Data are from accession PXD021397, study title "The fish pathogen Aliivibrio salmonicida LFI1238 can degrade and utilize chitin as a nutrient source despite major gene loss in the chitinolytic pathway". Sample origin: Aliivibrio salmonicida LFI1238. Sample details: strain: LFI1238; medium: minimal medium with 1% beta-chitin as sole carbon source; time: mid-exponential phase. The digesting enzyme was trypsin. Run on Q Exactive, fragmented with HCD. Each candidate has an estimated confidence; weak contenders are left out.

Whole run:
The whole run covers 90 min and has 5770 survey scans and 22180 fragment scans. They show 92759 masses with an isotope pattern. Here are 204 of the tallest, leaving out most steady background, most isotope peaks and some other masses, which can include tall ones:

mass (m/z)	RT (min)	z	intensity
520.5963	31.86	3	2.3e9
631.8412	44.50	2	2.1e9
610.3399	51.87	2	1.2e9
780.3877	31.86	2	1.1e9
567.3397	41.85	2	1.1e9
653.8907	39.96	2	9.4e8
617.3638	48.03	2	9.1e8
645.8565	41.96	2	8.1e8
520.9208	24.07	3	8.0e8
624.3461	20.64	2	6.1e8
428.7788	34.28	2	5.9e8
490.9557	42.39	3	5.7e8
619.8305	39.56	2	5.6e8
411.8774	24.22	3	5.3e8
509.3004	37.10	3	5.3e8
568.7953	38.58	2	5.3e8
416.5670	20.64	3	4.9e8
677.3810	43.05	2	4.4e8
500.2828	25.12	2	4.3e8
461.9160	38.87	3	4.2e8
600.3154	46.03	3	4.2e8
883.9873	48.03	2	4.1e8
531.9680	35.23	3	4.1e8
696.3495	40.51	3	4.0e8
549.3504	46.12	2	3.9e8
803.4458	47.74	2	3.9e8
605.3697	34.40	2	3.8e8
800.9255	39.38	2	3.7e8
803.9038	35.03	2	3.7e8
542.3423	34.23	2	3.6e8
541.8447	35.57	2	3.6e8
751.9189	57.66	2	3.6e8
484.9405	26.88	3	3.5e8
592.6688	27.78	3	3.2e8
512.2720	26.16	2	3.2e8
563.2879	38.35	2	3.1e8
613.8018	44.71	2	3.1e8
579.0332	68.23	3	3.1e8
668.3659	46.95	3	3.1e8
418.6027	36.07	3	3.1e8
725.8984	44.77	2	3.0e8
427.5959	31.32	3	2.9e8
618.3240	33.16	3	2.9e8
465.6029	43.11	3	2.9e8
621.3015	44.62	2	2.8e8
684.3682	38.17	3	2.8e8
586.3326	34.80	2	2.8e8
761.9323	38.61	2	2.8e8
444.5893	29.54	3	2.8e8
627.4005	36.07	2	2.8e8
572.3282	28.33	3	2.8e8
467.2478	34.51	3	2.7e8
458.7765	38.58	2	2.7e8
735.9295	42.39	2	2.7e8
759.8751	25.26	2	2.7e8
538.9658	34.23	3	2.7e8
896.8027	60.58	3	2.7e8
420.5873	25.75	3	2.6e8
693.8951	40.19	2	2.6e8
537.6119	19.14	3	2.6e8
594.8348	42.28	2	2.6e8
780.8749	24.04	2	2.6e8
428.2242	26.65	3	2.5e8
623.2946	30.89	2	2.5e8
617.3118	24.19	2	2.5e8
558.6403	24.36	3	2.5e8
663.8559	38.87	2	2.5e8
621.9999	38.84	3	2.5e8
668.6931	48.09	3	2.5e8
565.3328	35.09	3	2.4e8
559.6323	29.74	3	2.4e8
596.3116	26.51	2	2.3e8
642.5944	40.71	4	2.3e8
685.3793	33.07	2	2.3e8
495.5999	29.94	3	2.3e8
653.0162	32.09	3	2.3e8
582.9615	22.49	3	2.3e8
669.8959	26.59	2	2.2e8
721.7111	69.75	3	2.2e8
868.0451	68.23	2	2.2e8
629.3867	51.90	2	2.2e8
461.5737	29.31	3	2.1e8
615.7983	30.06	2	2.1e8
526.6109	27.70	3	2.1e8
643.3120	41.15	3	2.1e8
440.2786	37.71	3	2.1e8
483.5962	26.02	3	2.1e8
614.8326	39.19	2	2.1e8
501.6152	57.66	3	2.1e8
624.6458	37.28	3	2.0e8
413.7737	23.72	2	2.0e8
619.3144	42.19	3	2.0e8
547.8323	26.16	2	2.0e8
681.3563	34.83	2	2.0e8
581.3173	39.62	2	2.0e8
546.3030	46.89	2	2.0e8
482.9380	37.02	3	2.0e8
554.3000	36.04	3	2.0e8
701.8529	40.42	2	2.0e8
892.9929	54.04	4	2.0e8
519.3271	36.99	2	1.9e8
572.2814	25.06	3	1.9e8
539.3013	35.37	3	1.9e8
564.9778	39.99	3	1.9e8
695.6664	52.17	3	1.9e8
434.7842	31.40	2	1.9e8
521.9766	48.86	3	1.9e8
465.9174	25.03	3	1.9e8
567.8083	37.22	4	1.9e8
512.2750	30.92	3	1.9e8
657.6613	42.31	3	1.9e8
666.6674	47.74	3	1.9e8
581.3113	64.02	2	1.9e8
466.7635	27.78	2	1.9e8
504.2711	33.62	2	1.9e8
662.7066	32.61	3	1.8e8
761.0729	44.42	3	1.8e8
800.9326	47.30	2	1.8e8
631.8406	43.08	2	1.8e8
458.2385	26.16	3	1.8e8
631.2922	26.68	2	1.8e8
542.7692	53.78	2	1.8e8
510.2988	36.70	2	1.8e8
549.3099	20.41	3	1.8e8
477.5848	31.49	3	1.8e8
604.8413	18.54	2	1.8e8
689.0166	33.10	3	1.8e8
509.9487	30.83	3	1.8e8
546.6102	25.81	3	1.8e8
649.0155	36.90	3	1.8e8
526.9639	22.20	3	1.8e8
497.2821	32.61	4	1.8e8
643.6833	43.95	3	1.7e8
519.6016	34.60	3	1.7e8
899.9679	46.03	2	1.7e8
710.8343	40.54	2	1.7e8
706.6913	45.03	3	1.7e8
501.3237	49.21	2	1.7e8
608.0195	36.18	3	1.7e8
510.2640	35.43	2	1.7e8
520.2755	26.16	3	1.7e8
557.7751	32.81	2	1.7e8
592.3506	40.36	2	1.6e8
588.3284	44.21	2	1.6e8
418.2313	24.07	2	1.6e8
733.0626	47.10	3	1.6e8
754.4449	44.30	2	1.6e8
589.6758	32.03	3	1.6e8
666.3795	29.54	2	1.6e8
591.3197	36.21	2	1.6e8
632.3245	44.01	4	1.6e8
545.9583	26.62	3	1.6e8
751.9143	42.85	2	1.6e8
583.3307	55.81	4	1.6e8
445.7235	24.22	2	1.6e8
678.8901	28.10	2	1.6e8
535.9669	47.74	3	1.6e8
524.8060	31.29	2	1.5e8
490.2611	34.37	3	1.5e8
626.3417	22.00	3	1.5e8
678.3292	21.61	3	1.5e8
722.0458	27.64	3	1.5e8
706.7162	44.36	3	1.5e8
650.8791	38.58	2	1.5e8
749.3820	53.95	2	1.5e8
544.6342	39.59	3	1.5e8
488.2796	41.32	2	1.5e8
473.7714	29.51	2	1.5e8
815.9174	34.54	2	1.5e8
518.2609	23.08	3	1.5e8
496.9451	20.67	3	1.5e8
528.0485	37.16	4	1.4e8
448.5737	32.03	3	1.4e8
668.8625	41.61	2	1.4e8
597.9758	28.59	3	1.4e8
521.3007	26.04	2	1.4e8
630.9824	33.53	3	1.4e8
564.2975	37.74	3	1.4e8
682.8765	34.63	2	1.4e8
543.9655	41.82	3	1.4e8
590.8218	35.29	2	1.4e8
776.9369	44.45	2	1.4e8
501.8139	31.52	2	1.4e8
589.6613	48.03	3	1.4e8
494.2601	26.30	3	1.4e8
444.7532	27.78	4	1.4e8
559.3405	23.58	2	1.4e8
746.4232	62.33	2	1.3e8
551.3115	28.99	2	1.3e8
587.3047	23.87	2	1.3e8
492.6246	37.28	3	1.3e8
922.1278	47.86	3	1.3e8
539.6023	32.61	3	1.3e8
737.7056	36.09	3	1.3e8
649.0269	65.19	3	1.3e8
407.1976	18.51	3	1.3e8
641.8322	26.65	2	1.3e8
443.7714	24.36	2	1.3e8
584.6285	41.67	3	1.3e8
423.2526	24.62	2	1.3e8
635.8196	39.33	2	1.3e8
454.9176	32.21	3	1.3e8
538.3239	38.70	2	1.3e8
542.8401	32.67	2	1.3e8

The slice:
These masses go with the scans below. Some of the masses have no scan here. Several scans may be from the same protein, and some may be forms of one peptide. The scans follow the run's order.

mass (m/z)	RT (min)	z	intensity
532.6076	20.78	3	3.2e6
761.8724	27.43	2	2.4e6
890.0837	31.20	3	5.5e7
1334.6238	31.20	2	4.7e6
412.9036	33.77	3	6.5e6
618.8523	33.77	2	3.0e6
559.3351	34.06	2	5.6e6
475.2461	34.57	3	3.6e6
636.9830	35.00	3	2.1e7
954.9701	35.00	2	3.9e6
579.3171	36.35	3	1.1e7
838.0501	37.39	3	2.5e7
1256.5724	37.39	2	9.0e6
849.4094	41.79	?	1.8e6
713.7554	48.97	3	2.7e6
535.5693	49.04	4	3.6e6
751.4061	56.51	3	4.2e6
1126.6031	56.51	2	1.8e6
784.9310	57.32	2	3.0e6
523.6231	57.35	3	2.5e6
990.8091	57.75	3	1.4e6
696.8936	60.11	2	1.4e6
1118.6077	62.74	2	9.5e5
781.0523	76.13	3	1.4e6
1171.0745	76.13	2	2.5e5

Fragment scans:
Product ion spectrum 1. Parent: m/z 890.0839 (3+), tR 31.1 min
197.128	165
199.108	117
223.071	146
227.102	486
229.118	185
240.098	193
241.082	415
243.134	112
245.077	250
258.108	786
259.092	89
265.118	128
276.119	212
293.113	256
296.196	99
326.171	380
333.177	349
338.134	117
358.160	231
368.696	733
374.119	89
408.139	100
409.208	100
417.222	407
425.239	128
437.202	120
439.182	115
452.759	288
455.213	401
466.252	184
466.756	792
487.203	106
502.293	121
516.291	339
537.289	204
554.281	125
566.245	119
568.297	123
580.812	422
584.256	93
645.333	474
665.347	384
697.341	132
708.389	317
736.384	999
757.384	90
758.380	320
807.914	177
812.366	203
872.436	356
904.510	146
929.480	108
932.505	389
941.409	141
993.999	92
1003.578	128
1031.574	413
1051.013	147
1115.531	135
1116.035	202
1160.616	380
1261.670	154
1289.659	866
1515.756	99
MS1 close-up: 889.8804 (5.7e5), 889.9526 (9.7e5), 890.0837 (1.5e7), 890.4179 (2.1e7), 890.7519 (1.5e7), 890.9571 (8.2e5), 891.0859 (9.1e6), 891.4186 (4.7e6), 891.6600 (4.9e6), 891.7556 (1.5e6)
Best hit: RATHAQAPVVEEPEVELEDEYEQ
Chance of being right: 99%
Not ruled out: none found
Peak identities: PV internal (197.128), EP-CO internal (199.108), EP internal (227.102), VE internal (229.118), EL internal (243.134), ED internal (245.077), y2-H2O (258.108), y2-NH3 (259.092), EY-CO internal (265.118), y2 (276.119), EY internal (293.113), PVV internal (296.196), PEV internal (326.171), b6++ (333.177), VEE internal (358.160), b7++ (368.696), EDE internal (374.119), DEY internal (408.139), b8++ (417.222), PVVE internal (425.239), y3 (439.182), VEEP internal (455.213), b4 (466.252), b9++ (466.756), ELED internal (487.203), b10++ (516.291), b5 (537.289), PVVEE internal (554.281), PEVEL internal (568.297), b11++ (580.812), b12++ (645.333), b6 (665.347), PEVELE internal (697.341), a7 (708.389), b7 (736.384), b14++ (758.380), b15++ (807.914), b16++ (872.436), a9 (904.510), b9 (932.505), a10 (1003.578), b10 (1031.574), b19++ (1051.013), b20++ (1115.531), b20++ isotope (1116.035), b11 (1160.616), a12 (1261.670), b12 (1289.659), b14 (1515.756)

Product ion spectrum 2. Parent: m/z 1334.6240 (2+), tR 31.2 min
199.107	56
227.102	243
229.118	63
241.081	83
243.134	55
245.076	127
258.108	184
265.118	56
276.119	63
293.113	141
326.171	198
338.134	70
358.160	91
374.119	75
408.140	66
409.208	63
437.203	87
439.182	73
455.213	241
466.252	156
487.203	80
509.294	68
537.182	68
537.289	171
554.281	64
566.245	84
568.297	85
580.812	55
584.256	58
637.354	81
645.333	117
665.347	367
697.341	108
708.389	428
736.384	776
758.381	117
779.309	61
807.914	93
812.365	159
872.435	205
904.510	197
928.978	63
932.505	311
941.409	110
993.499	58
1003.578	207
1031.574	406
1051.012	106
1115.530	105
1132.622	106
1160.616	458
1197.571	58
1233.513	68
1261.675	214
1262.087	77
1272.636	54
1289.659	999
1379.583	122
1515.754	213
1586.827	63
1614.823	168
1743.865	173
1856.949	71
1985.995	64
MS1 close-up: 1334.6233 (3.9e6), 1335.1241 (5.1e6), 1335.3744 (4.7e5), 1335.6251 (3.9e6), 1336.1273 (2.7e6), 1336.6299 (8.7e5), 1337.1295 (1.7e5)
The same neutral mass as scan 1, at another charge and at about the same time. Shared peaks include scan 1's b14, b14++, b15++, b16++, b19++, b20++, y2 and y3.
Best hit: RATHAQAPVVEEPEVELEDEYEQ
Chance of being right: 99%
Not ruled out: none found
Peak identities: EP-CO internal (199.107), EP internal (227.102), VE internal (229.118), EL internal (243.134), ED internal (245.076), y2-H2O (258.108), EY-CO internal (265.118), y2 (276.119), EY internal (293.113), PEV internal (326.171), VEE internal (358.160), EDE internal (374.119), DEY internal (408.140), y3 (439.182), VEEP internal (455.213), b4 (466.252), ELED internal (487.203), a5 (509.294), EDEY internal (537.182), b5 (537.289), PVVEE internal (554.281), PEVEL internal (568.297), b11++ (580.812), a6 (637.354), b12++ (645.333), b6 (665.347), PEVELE internal (697.341), a7 (708.389), b7 (736.384), b14++ (758.381), b15++ (807.914), b16++ (872.435), a9 (904.510), b17++ (928.978), b9 (932.505), b18++ (993.499), a10 (1003.578), b10 (1031.574), b19++ (1051.012), b20++ (1115.530), a11 (1132.622), b11 (1160.616), b12-NH3 (1272.636), b12 (1289.659), y11 (1379.583), b14 (1515.754), a15 (1586.827), b15 (1614.823), b16 (1743.865), b17 (1856.949), b18 (1985.995)

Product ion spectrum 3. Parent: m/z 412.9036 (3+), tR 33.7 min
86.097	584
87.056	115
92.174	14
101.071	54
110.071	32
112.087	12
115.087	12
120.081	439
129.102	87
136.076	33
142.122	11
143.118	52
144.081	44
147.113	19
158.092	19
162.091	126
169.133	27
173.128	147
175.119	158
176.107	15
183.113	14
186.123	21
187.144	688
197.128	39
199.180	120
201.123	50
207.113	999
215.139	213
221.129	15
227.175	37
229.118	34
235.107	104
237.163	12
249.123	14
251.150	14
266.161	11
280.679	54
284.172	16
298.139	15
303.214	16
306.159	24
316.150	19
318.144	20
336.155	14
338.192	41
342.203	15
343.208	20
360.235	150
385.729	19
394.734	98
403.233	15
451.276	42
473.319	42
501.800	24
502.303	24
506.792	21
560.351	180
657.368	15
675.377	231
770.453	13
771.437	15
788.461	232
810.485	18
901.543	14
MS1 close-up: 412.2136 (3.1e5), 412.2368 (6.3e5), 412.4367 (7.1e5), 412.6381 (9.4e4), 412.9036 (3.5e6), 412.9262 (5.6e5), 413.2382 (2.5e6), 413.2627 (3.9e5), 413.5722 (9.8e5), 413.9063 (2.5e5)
Best hit: SFTLLDSLGKR
Chance of being right: 99%
Not ruled out: none found
Peak identities: imm L/I (86.097), imm R-NH3 (112.087), imm F (120.081), y1-NH3 (158.092), SL-CO internal (173.128), y1 (175.119), SL-H2O internal (183.113), GK internal (186.123), TL-CO internal (187.144), TL-H2O internal (197.128), LL-CO internal (199.180), SL internal (201.123), a2 (207.113), TL internal (215.139), FT-CO internal (221.129), LL internal (227.175), LD internal (229.118), b2 (235.107), y4++ (237.163), FT internal (249.123), y5++ (280.679), LDS-H2O internal (298.139), y2 (303.214), LDS internal (316.150), b3-H2O (318.144), b3 (336.155), y6++ (338.192), LLD internal (342.203), y3-NH3 (343.208), y3 (360.235), y7-H2O++ (385.729), y7++ (394.734), y8++ (451.276), y4 (473.319), y9++ (501.800), y9++ isotope (502.303), y5 (560.351), y6-H2O (657.368), y6 (675.377), y7-H2O (770.453), y7-NH3 (771.437), y7 (788.461), y8 (901.543)

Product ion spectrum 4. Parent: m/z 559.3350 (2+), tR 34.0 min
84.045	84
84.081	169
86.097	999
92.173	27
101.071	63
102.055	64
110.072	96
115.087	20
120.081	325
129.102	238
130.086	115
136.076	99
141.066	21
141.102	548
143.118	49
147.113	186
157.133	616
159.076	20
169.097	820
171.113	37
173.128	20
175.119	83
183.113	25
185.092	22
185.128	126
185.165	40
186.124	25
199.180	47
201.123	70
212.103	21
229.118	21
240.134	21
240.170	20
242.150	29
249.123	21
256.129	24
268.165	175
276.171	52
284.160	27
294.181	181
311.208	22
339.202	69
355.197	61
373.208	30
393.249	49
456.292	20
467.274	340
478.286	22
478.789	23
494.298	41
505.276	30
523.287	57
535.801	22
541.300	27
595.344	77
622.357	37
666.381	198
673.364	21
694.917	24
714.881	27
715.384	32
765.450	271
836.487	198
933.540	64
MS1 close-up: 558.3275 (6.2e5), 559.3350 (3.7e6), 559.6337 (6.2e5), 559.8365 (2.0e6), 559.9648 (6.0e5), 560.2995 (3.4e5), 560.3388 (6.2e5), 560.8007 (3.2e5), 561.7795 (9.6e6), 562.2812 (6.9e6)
Best hit: AIPAVATTVFK
Chance of being right: 99%
Not ruled out: none found
Peak identities: imm K-NH3 (84.081), imm L/I (86.097), imm F (120.081), y1-H2O (129.102), y1-NH3 (130.086), PA-CO internal (141.102), AV-CO internal (143.118), y1 (147.113), a2 (157.133), PA internal (169.097), AV internal (171.113), TV-CO internal (173.128), TV-H2O internal (183.113), b2 (185.128), TV internal (201.123), AVA internal (242.150), PAV internal (268.165), y2-H2O (276.171), y2 (294.181), PAVA internal (339.202), VATT internal (373.208), y3 (393.249), y9++ (467.274), y4 (494.298), PAVATT internal (541.300), y5 (595.344), y6 (666.381), y7 (765.450), y8 (836.487), y9 (933.540)

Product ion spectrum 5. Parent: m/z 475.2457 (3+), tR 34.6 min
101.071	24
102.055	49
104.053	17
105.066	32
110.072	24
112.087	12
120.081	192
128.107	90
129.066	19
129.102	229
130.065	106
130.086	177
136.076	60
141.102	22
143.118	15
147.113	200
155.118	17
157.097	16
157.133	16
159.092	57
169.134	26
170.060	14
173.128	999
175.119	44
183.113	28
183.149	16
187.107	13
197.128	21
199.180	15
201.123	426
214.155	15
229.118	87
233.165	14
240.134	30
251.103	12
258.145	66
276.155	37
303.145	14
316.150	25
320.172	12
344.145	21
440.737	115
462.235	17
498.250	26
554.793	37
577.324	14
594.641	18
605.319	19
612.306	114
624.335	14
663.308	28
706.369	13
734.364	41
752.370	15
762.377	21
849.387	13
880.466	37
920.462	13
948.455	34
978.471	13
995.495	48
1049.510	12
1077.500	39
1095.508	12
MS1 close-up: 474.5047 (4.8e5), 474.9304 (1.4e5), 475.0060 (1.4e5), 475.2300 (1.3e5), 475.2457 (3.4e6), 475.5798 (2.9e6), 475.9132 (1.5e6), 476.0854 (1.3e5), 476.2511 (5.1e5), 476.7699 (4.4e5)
Best hit: SIDLDYRVWEK
Chance of being right: 99%
Not ruled out: none found
Peak identities: imm E (102.055), imm R-NH3 (112.087), y1-H2O (129.102), y1-NH3 (130.086), imm Y (136.076), y1 (147.113), imm W (159.092), a2 (173.128), b2-H2O (183.113), b2 (201.123), ID internal (229.118), y2-H2O (258.145), y2 (276.155), b3 (316.150), YR internal (320.172), DLD internal (344.145), y6++ (440.737), y3 (462.235), y7++ (498.250), y8++ (554.793), YRVW internal (605.319), y9++ (612.306), y6 (880.466), y7-NH3 (978.471), y7 (995.495)

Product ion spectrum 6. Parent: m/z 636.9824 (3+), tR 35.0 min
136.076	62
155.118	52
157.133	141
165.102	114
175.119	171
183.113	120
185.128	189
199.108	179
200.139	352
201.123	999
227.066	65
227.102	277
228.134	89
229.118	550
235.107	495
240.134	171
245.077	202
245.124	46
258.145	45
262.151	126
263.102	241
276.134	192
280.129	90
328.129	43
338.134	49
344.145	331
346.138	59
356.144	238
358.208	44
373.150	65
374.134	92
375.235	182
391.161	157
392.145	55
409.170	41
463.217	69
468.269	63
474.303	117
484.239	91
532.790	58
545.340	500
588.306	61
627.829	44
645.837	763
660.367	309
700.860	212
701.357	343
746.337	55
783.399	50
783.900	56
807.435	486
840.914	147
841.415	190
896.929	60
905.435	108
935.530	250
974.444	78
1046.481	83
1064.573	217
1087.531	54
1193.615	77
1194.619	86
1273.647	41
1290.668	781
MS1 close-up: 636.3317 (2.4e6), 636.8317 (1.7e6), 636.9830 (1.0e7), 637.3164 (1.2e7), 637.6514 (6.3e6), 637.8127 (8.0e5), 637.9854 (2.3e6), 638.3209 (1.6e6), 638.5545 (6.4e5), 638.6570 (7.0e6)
Best hit: VEDFQPEEKFDAVLSR
Chance of being right: 99%
Not ruled out: none found
Peak identities: y1 (175.119), PE-CO internal (199.108), a2 (201.123), ED-H2O internal (227.066), PE internal (227.102), b2 (229.118), DF-CO internal (235.107), EK-H2O internal (240.134), ED internal (245.077), y2-NH3 (245.124), EK internal (258.145), y2 (262.151), DF internal (263.102), FQ internal (276.134), PEE-H2O internal (338.134), b3 (344.145), PEE internal (356.144), y3-NH3 (358.208), EDF-H2O internal (374.134), y3 (375.235), DFQ internal (391.161), EDF internal (392.145), y8++ (468.269), y4 (474.303), PEEK internal (484.239), y9++ (532.790), y5 (545.340), y10-H2O++ (588.306), y11++ (645.837), y6 (660.367), y12-H2O++ (700.860), y12-NH3++ (701.357), PEEKFD internal (746.337), y13++ (783.399), y13++ isotope (783.900), y7 (807.435), y14++ (840.914), y14++ isotope (841.415), y15-NH3++ (896.929), y15++ (905.435), y8 (935.530), y9 (1064.573), y10 (1193.615), y10 isotope (1194.619), y11-NH3 (1273.647), y11 (1290.668)

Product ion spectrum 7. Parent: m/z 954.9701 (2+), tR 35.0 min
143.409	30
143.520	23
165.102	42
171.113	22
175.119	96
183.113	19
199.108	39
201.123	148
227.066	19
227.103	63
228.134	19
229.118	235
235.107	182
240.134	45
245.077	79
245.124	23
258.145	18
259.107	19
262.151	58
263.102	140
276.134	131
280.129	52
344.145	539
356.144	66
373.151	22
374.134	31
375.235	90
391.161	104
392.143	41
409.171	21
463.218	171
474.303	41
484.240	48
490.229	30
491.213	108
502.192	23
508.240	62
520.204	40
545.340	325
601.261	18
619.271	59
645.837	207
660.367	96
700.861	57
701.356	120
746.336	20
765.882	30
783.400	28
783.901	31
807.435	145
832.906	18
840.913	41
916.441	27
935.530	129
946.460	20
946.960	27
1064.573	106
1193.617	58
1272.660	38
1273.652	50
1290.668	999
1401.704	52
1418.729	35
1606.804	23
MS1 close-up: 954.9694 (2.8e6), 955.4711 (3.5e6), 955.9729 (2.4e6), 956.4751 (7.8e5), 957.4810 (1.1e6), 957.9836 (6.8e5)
Same neutral mass as scan 6, in a different charge state and at about the same time. The peaks in common include scan 6's y7, y8, y9, y10, y11, y11++, y13++ and y14++.
Best hit: VEDFQPEEKFDAVLSR
Chance of being right: 99%
Not ruled out: none found
Peak identities: AV internal (171.113), y1 (175.119), PE-CO internal (199.108), a2 (201.123), ED-H2O internal (227.066), PE internal (227.103), b2 (229.118), DF-CO internal (235.107), EK-H2O internal (240.134), ED internal (245.077), y2-NH3 (245.124), EK internal (258.145), y2 (262.151), DF internal (263.102), FQ internal (276.134), b3 (344.145), PEE internal (356.144), EDF-H2O internal (374.134), y3 (375.235), DFQ internal (391.161), EDF internal (392.143), a4 (463.218), y4 (474.303), PEEK internal (484.240), b4 (491.213), EDFQ internal (520.204), y5 (545.340), b5-H2O (601.261), b5 (619.271), y11++ (645.837), y6 (660.367), y12-H2O++ (700.861), y12-NH3++ (701.356), PEEKFD internal (746.336), y13++ (783.400), y13++ isotope (783.901), y7 (807.435), y14++ (840.913), y8 (935.530), precursor-NH3++ (946.460), precursor-NH3++ isotope (946.960), y9 (1064.573), y10 (1193.617), y11-H2O (1272.660), y11-NH3 (1273.652), y11 (1290.668), y12-NH3 (1401.704), y12 (1418.729)

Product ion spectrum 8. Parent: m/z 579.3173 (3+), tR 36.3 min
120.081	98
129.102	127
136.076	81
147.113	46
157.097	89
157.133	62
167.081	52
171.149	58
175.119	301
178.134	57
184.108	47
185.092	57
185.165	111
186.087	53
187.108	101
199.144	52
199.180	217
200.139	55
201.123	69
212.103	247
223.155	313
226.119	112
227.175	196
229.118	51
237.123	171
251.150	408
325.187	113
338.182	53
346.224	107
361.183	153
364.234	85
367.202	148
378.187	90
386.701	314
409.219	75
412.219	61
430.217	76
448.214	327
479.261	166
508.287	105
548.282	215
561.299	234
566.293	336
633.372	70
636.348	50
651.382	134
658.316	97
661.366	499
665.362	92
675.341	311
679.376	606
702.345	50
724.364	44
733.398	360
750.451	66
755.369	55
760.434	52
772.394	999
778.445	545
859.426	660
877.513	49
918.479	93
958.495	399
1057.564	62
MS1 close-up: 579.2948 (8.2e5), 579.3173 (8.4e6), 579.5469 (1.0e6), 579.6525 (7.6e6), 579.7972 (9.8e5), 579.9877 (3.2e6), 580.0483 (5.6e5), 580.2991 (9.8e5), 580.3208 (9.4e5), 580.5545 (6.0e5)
Best hit: HILDSIVVSPNLSGER
Chance of being right: 99%
Not ruled out: none found
Peak identities: SP-CO internal (157.097), SP-H2O internal (167.081), VV-CO internal (171.149), y1 (175.119), PN-CO internal (184.108), SP internal (185.092), VS internal (187.108), VV internal (199.144), IL-CO internal (199.180), SI internal (201.123), PN internal (212.103), a2 (223.155), IL internal (227.175), LD internal (229.118), b2 (251.150), PNL internal (325.187), b3-H2O (346.224), y3 (361.183), b3 (364.234), y7-NH3++ (378.187), y7++ (386.701), SPNL internal (412.219), y8++ (430.217), y4 (448.214), b4 (479.261), b5-H2O (548.282), y5 (561.299), b5 (566.293), b12-NH3++ (636.348), a6 (651.382), y6-NH3 (658.316), b6-H2O (661.366), y6 (675.341), b6 (679.376), a7 (750.451), y7-NH3 (755.369), b7-H2O (760.434), y7 (772.394), b7 (778.445), y8 (859.426), b8 (877.513), y9 (958.495), y10 (1057.564)
Apparently also in the isolation window: TYGVDLAVGQPQVAYR, charge 3, m/z 579.64; its peaks: y2 (338.182), y3 (409.219), y4 (508.287), y6 (733.398), y8 (918.479)

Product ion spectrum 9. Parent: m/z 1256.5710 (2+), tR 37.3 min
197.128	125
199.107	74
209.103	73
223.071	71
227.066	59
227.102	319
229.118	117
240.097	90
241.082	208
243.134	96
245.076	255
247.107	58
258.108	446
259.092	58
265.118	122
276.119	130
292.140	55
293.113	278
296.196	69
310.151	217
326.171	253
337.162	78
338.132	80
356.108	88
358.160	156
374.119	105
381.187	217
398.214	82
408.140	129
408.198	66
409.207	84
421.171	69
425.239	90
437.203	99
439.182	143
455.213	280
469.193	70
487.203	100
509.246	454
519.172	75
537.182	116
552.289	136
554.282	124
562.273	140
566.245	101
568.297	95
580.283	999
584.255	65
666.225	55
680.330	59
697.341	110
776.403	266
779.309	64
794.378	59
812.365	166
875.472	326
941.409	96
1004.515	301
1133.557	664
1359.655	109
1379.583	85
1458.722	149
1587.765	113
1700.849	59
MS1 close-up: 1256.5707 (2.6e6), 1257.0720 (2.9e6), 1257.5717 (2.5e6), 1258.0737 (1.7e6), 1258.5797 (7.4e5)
Relative to scan 1, the neutral mass is about 156.10 Da lighter. The peaks in common include that scan's y2 and y3. Shifted by that mass: scan 1's b4 to 310.151 (b3 here), b5 to 381.187 (b4 here), b6 to 509.246 (b5 here), b7 to 580.283 (b6 here), b9 to 776.403 (b8 here).
Best hit: ATHAQAPVVEEPEVELEDEYEQ
Chance of being right: 99%
Not ruled out: none found
Peak identities: PV internal (197.128), EP-CO internal (199.107), HA internal (209.103), ED-H2O internal (227.066), EP internal (227.102), VE internal (229.118), EL internal (243.134), ED internal (245.076), y2-H2O (258.108), y2-NH3 (259.092), EY-CO internal (265.118), y2 (276.119), b3-H2O (292.140), EY internal (293.113), PVV internal (296.196), b3 (310.151), PEV internal (326.171), HAQ internal (337.162), EDE-H2O internal (356.108), VEE internal (358.160), EDE internal (374.119), b4 (381.187), DEY internal (408.140), HAQA internal (408.198), y3-H2O (421.171), PVVE internal (425.239), y3 (439.182), VEEP internal (455.213), ELED internal (487.203), b5 (509.246), EDEY internal (537.182), a6 (552.289), PVVEE internal (554.282), b6-H2O (562.273), PEVEL internal (568.297), b6 (580.283), y5-NH3 (666.225), b13++ (680.330), PEVELE internal (697.341), b8 (776.403), b15++ (794.378), b9 (875.472), b10 (1004.515), b11 (1133.557), b13 (1359.655), y11 (1379.583), b14 (1458.722), b15 (1587.765), b16 (1700.849)

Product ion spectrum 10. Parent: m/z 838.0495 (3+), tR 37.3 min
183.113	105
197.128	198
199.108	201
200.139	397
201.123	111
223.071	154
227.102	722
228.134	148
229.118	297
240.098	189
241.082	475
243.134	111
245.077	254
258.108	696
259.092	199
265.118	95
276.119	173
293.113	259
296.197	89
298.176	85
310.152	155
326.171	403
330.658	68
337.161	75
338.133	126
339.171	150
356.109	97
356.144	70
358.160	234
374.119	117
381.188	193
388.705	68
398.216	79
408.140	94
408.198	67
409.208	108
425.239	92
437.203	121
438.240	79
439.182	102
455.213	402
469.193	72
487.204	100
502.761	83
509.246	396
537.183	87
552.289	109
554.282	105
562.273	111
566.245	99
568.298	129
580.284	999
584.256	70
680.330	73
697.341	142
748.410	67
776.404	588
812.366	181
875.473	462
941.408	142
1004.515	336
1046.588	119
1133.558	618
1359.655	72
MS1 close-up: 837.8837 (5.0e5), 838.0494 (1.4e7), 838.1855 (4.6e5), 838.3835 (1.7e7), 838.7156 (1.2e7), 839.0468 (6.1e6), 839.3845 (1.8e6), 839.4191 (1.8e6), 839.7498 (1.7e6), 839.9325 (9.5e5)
Same neutral mass as scan 9, at another charge and at about the same time. Shared peaks include scan 9's b8, b9, b10, b11, b13, b13++, y2 and y3.
Best hit: ATHAQAPVVEEPEVELEDEYEQ
Chance of being right: 99%
Not ruled out: none found
Peak identities: PV internal (197.128), EP-CO internal (199.108), VE-CO internal (201.123), EP internal (227.102), VE internal (229.118), EL internal (243.134), ED internal (245.077), y2-H2O (258.108), y2-NH3 (259.092), EY-CO internal (265.118), y2 (276.119), EY internal (293.113), PVV internal (296.197), b3 (310.152), PEV internal (326.171), b7-NH3++ (330.658), HAQ internal (337.161), EEP-H2O internal (338.133), b7++ (339.171), EDE-H2O internal (356.109), EEP internal (356.144), VEE internal (358.160), EDE internal (374.119), b4 (381.188), b8++ (388.705), DEY internal (408.140), HAQA internal (408.198), PVVE internal (425.239), b9++ (438.240), y3 (439.182), VEEP internal (455.213), ELED internal (487.204), b10++ (502.761), b5 (509.246), EDEY internal (537.183), a6 (552.289), PVVEE internal (554.282), b6-H2O (562.273), PEVEL internal (568.298), b6 (580.284), b13++ (680.330), PEVELE internal (697.341), a8 (748.410), b8 (776.404), b9 (875.473), b10 (1004.515), b11 (1133.558), b13 (1359.655)

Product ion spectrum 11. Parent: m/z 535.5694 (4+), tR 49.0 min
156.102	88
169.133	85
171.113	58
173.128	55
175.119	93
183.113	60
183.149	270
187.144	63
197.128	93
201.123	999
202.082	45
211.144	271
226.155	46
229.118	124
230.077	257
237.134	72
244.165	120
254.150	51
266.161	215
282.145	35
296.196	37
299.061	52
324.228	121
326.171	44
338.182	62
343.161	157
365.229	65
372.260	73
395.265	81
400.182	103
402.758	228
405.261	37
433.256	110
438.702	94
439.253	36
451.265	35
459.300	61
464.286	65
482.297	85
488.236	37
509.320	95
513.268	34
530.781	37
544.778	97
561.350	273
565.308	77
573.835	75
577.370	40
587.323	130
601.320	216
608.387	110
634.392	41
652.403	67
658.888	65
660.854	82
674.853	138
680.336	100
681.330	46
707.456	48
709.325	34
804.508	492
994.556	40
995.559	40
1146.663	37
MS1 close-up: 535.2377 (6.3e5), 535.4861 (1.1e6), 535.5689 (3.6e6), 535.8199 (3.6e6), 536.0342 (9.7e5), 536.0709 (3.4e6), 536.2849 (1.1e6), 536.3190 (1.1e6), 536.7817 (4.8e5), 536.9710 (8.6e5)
Best hit: DIPLIASLGINDIPVVHKPK
Chance of being right: 99%
Not ruled out: none found
Peak identities: a2 (201.123), y2-H2O (226.155), b2 (229.118), y2 (244.165), PVV internal (296.196), IPL internal (324.228), b3 (326.171), IND internal (343.161), VHK internal (365.229), y3 (372.260), PLIA internal (395.265), GIND internal (400.182), y7++ (402.758), PVVH internal (433.256), b4 (439.253), y8++ (459.300), PLIAS internal (482.297), y4 (509.320), PVVHK internal (561.350), y10++ (573.835), y5 (608.387), y12++ (658.888), y6 (707.456), y7 (804.508), y10 (1146.663)

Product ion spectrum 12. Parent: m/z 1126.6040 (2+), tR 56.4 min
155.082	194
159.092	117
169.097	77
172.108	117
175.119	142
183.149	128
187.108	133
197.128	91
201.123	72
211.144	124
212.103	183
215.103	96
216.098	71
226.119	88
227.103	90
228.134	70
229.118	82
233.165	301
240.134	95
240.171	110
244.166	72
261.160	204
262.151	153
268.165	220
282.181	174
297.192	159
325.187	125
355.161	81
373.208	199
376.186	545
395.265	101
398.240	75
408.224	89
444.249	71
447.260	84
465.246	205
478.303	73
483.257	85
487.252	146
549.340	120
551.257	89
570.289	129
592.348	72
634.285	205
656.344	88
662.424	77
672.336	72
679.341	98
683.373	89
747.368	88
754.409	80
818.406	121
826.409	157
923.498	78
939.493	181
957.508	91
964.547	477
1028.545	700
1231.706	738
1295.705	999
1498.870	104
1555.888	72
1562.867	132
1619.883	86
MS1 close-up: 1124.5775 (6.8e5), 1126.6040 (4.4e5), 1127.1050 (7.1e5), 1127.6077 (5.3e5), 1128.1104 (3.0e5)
Best hit: FIDVGTGPGLPGIPLAIM[Oxidation]NPEK
Chance of being right: 99%
Not ruled out: none found
Peak identities: GP internal (155.082), LP-CO internal (183.149), DV-CO internal (187.108), ID-CO internal (201.123), LP internal (211.144), NP internal (212.103), DV internal (215.103), GTG internal (216.098), PE internal (227.103), ID internal (229.118), a2 (233.165), b2 (261.160), PGL internal (268.165), PLA internal (282.181), GPGL internal (325.187), y3 (373.208), b3 (376.186), IPLA internal (395.265), PGIPL internal (478.303), y4 (487.252), PGIPLA internal (549.340), y5-CH4SO (570.289), y5 (634.285), PLAIM[Oxidation]N internal (656.344), b7-H2O (672.336), y6-CH4SO (683.373), y6 (747.368), y7-CH4SO (754.409), y7 (818.406), b9-H2O (826.409), b10-H2O (939.493), b10 (957.508), y9-CH4SO (964.547), y9 (1028.545), y12-CH4SO (1231.706), y12 (1295.705), y15-CH4SO (1498.870), y16-CH4SO (1555.888), y15 (1562.867), y16 (1619.883)

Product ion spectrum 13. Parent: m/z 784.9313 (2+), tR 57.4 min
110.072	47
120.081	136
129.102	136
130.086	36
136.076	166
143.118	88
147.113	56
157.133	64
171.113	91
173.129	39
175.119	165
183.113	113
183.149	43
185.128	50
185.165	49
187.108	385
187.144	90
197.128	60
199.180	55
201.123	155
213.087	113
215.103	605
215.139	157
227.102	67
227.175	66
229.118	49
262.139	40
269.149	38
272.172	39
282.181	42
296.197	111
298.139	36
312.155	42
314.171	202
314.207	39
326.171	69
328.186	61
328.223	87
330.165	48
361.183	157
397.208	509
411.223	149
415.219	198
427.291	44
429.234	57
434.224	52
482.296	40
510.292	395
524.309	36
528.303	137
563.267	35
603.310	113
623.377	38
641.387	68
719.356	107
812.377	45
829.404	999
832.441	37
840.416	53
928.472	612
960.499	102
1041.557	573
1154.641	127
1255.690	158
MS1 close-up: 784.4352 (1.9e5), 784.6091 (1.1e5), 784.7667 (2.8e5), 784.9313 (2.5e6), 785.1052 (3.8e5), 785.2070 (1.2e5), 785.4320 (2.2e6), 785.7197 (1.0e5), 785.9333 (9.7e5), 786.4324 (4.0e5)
Best hit: DVVTLIVPELEGER
Chance of being right: 99%
Not ruled out: none found
Peak identities: VT-CO internal (173.129), y1 (175.119), VT-H2O internal (183.113), a2 (187.108), TL-CO internal (187.144), VP internal (197.128), LI-CO internal (199.180), VT internal (201.123), b2 (215.103), TL internal (215.139), PE internal (227.102), LI internal (227.175), VTL-H2O internal (296.197), b3 (314.171), VTL internal (314.207), VPE internal (326.171), TLI internal (328.223), y3 (361.183), b4-H2O (397.208), b4 (415.219), VTLI internal (427.291), b5-H2O (510.292), b5 (528.303), y5 (603.310), b6-H2O (623.377), b6 (641.387), y7-NH3 (812.377), y7 (829.404), y8 (928.472), y9 (1041.557), y10 (1154.641), y11 (1255.690)
Apparently also in the isolation window: GILGATIAQQPDLIGALGVETADK, charge 3, m/z 784.43; its peaks: y1 (147.113), b2 (171.113), y2 (262.139), y4 (434.224), y5 (563.267), y7 (719.356), y8 (832.441), y10 (960.499)

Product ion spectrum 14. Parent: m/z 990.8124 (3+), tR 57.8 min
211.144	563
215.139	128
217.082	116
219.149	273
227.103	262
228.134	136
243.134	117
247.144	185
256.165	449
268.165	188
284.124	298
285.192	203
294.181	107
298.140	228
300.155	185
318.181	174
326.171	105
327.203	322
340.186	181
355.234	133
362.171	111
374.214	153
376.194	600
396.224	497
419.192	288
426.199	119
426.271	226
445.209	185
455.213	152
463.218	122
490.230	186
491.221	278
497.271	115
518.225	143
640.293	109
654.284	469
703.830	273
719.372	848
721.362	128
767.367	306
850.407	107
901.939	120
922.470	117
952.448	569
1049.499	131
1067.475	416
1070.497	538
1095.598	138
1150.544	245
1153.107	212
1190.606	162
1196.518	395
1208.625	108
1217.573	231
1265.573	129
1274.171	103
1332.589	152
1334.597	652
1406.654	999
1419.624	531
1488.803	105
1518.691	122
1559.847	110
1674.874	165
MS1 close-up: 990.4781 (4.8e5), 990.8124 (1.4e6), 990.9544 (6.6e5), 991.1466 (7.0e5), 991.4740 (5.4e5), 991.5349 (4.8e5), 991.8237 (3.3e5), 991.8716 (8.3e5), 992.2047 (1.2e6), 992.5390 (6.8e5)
Best hit: VAFFSTGDELTPLGQPLEDGQIYDSNR picked at isotope +1
Chance of being right: 85%
Not ruled out: anything else, 15%
Peak identities: PLG internal (268.165), b3 (318.181), PLE internal (340.186), y3 (376.194), PLGQ internal (396.224), PLED internal (455.213), y4 (491.221), PLEDGQ internal (640.293), y5 (654.284), y12++ (703.830), y6 (767.367), y8 (952.448), b10-H2O (1049.499), y9 (1067.475), b11-H2O (1150.544), y10 (1196.518), y12 (1406.654)

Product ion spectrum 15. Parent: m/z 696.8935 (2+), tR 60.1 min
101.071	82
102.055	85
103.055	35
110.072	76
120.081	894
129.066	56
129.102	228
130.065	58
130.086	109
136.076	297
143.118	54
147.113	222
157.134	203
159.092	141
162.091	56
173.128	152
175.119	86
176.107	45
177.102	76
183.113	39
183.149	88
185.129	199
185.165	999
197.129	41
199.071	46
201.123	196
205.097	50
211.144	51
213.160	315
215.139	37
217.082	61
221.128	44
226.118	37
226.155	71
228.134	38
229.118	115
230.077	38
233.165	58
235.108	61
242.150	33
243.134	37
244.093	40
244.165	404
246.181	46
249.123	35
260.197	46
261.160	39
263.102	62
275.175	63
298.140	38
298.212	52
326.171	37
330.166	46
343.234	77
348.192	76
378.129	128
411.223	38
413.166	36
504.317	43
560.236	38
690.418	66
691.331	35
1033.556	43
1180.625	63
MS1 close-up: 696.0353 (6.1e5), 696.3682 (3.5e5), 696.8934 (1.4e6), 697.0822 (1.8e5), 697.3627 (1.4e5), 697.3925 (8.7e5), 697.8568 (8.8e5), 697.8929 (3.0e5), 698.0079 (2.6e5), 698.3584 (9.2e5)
Best hit: VIFDDISLFVPK
Chance of being right: 99%
Not ruled out: none found
Peak identities: imm F (120.081), y1-H2O (129.102), y1-NH3 (130.086), y1 (147.113), IS-CO internal (173.128), IS-H2O internal (183.113), a2 (185.165), VP internal (197.129), IS internal (201.123), b2 (213.160), y2-H2O (226.155), DI internal (229.118), IF-CO internal (233.165), FD-CO internal (235.108), y2 (244.165), IF internal (261.160), FD internal (263.102), y3 (343.234), SLF internal (348.192), FDD internal (378.129), y6 (690.418), y9 (1033.556), y10 (1180.625)

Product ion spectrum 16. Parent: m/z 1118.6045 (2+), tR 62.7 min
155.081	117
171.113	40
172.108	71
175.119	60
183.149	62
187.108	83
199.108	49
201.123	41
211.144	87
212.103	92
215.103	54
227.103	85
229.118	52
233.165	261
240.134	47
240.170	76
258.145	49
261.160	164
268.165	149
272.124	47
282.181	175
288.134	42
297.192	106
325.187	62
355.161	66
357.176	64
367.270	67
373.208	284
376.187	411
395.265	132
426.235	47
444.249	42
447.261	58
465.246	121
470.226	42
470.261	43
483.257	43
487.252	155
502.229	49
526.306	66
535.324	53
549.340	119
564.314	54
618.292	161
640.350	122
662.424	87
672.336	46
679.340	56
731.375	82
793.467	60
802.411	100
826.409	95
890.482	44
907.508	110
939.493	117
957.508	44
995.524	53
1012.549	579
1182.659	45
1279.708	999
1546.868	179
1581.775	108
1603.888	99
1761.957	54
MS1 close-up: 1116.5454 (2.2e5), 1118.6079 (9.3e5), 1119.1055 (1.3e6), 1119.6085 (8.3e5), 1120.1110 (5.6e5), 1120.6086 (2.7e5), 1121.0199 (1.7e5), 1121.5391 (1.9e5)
Against scan 12, this peptide measures about 16.00 Da lighter. The peaks in common include scan 12's b2, b3, b10, y3 and y4. Shifted by that mass: scan 12's y5 to 618.292, y6 to 731.375, y7 to 802.411, y9 to 1012.549, y12 to 1279.708.
Best hit: FIDVGTGPGLPGIPLAIMNPEK
Chance of being right: 99%
Not ruled out: none found
Peak identities: GP internal (155.081), GL internal (171.113), LP-CO internal (183.149), DV-CO internal (187.108), PE-CO internal (199.108), ID-CO internal (201.123), LP internal (211.144), NP internal (212.103), DV internal (215.103), PE internal (227.103), ID internal (229.118), a2 (233.165), y2-H2O (258.145), b2 (261.160), PGL internal (268.165), DVG internal (272.124), PLA internal (282.181), GPGL internal (325.187), y3 (373.208), b3 (376.187), IPLA internal (395.265), y4-NH3 (470.226), y4 (487.252), PLAIM internal (526.306), PGLPGI internal (535.324), PGIPLA internal (549.340), y5 (618.292), PLAIMN internal (640.350), b7-H2O (672.336), y6 (731.375), y7 (802.411), b9-H2O (826.409), b10-H2O (939.493), b10 (957.508), y9-NH3 (995.524), y9 (1012.549), y11 (1182.659), y12 (1279.708), y15 (1546.868), y16 (1603.888), y18 (1761.957)

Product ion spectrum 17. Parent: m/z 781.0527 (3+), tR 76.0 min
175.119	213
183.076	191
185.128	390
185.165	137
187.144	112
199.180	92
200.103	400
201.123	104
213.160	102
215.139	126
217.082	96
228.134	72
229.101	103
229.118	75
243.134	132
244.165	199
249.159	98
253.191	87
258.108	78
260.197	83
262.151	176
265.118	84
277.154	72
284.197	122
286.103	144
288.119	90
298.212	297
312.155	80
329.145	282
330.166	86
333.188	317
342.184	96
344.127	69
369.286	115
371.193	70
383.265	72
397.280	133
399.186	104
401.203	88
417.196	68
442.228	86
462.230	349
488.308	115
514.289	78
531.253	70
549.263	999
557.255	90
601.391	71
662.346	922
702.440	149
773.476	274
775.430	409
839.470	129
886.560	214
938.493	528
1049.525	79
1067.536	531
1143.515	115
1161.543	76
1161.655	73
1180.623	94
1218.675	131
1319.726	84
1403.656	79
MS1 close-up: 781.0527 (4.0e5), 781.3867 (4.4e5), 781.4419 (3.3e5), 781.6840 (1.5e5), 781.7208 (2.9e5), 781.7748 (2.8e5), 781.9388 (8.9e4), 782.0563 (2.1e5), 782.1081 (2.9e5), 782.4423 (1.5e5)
Best hit: AQELDSTLSDTIEYLLSEASR
Chance of being right: 99%
Not ruled out: none found
Peak identities: y1 (175.119), b2-NH3 (183.076), TL-CO internal (187.144), b2 (200.103), LS internal (201.123), TL internal (215.139), DT internal (217.082), LD internal (229.118), EL internal (243.134), YL-CO internal (249.159), QE internal (258.108), y2 (262.151), YL internal (277.154), SEA internal (288.119), DTI-H2O internal (312.155), b3 (329.145), DTI internal (330.166), y3 (333.188), QEL internal (371.193), LSEA internal (401.203), LDST internal (417.196), b4 (442.228), y4 (462.230), y5-H2O (531.253), y5 (549.263), b5 (557.255), y6 (662.346), y7 (775.430), y8 (938.493), y9-H2O (1049.525), y9 (1067.536), b11-H2O (1143.515), y10 (1180.623), b13 (1403.656)
Apparently also in the isolation window: IALVVDPMLATGGSMIATLDLLK, charge 3, m/z 781.44; its peaks: b2 (185.128), y2 (260.197), b3 (298.212), b4 (397.280), y4 (488.308), y5 (601.391), y6 (702.440), y7 (773.476), b8 (839.470), y8 (886.560), y11 (1161.655), y12 (1218.675), y13 (1319.726)

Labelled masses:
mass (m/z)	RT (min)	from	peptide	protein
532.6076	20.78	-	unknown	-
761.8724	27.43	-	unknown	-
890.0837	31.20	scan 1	RATHAQAPVVEEPEVELEDEYEQ	raiA
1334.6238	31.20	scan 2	RATHAQAPVVEEPEVELEDEYEQ	raiA
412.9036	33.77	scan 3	SFTLLDSLGKR	gidB
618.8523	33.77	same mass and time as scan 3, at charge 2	SFTLLDSLGKR	gidB
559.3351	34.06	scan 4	AIPAVATTVFK	moeA
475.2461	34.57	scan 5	SIDLDYRVWEK	matP
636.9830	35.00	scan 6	VEDFQPEEKFDAVLSR	gidB
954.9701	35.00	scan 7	VEDFQPEEKFDAVLSR	gidB
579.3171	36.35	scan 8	HILDSIVVSPNLSGER	gidB
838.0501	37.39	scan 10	ATHAQAPVVEEPEVELEDEYEQ	raiA
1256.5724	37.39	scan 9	ATHAQAPVVEEPEVELEDEYEQ	raiA
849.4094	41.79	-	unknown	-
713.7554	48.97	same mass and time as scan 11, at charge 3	DIPLIASLGINDIPVVHKPK	moeA
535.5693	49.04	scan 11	DIPLIASLGINDIPVVHKPK	moeA
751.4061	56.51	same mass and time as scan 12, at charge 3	FIDVGTGPGLPGIPLAIM[Oxidation]NPEK	gidB
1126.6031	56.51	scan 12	FIDVGTGPGLPGIPLAIM[Oxidation]NPEK	gidB
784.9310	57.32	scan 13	DVVTLIVPELEGER	gidB
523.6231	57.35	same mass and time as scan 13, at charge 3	DVVTLIVPELEGER	gidB
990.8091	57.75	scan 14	VAFFSTGDELTPLGQPLEDGQIYDSNR picked at isotope +1	moeA
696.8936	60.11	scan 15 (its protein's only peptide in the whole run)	VIFDDISLFVPK	Intermembrane phospholipid transport system ATP-binding protein MlaF (B6EMA9) (rests on one peptide)
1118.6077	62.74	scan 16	FIDVGTGPGLPGIPLAIMNPEK	gidB
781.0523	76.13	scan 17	AQELDSTLSDTIEYLLSEASR	matP
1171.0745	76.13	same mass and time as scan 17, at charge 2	AQELDSTLSDTIEYLLSEASR	matP

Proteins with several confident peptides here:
- Scans 1, 2, 9 and 10: 2 peptides of Ribosome-associated inhibitor A (raiA, B6EGD2). These scans cover residues 98-120 of its 120 residues.
- Scans 3, 6, 7, 8, 12, 13 and 16: 5 peptides of Ribosomal RNA small subunit methyltransferase G (gidB, B6EHU7). These scans cover residues 56-104, 127-142 and 187-200 of its 209 residues.
- Scans 4, 11 and 14: 3 peptides of Molybdopterin molybdenumtransferase (moeA, B6EGN7). These scans cover residues 165-211 and 335-345 of its 414 residues.
- Scans 5 and 17: 2 peptides of Macrodomain Ter protein (matP, B6ELS5). These scans cover residues 93-103 and 108-128 of its 148 residues.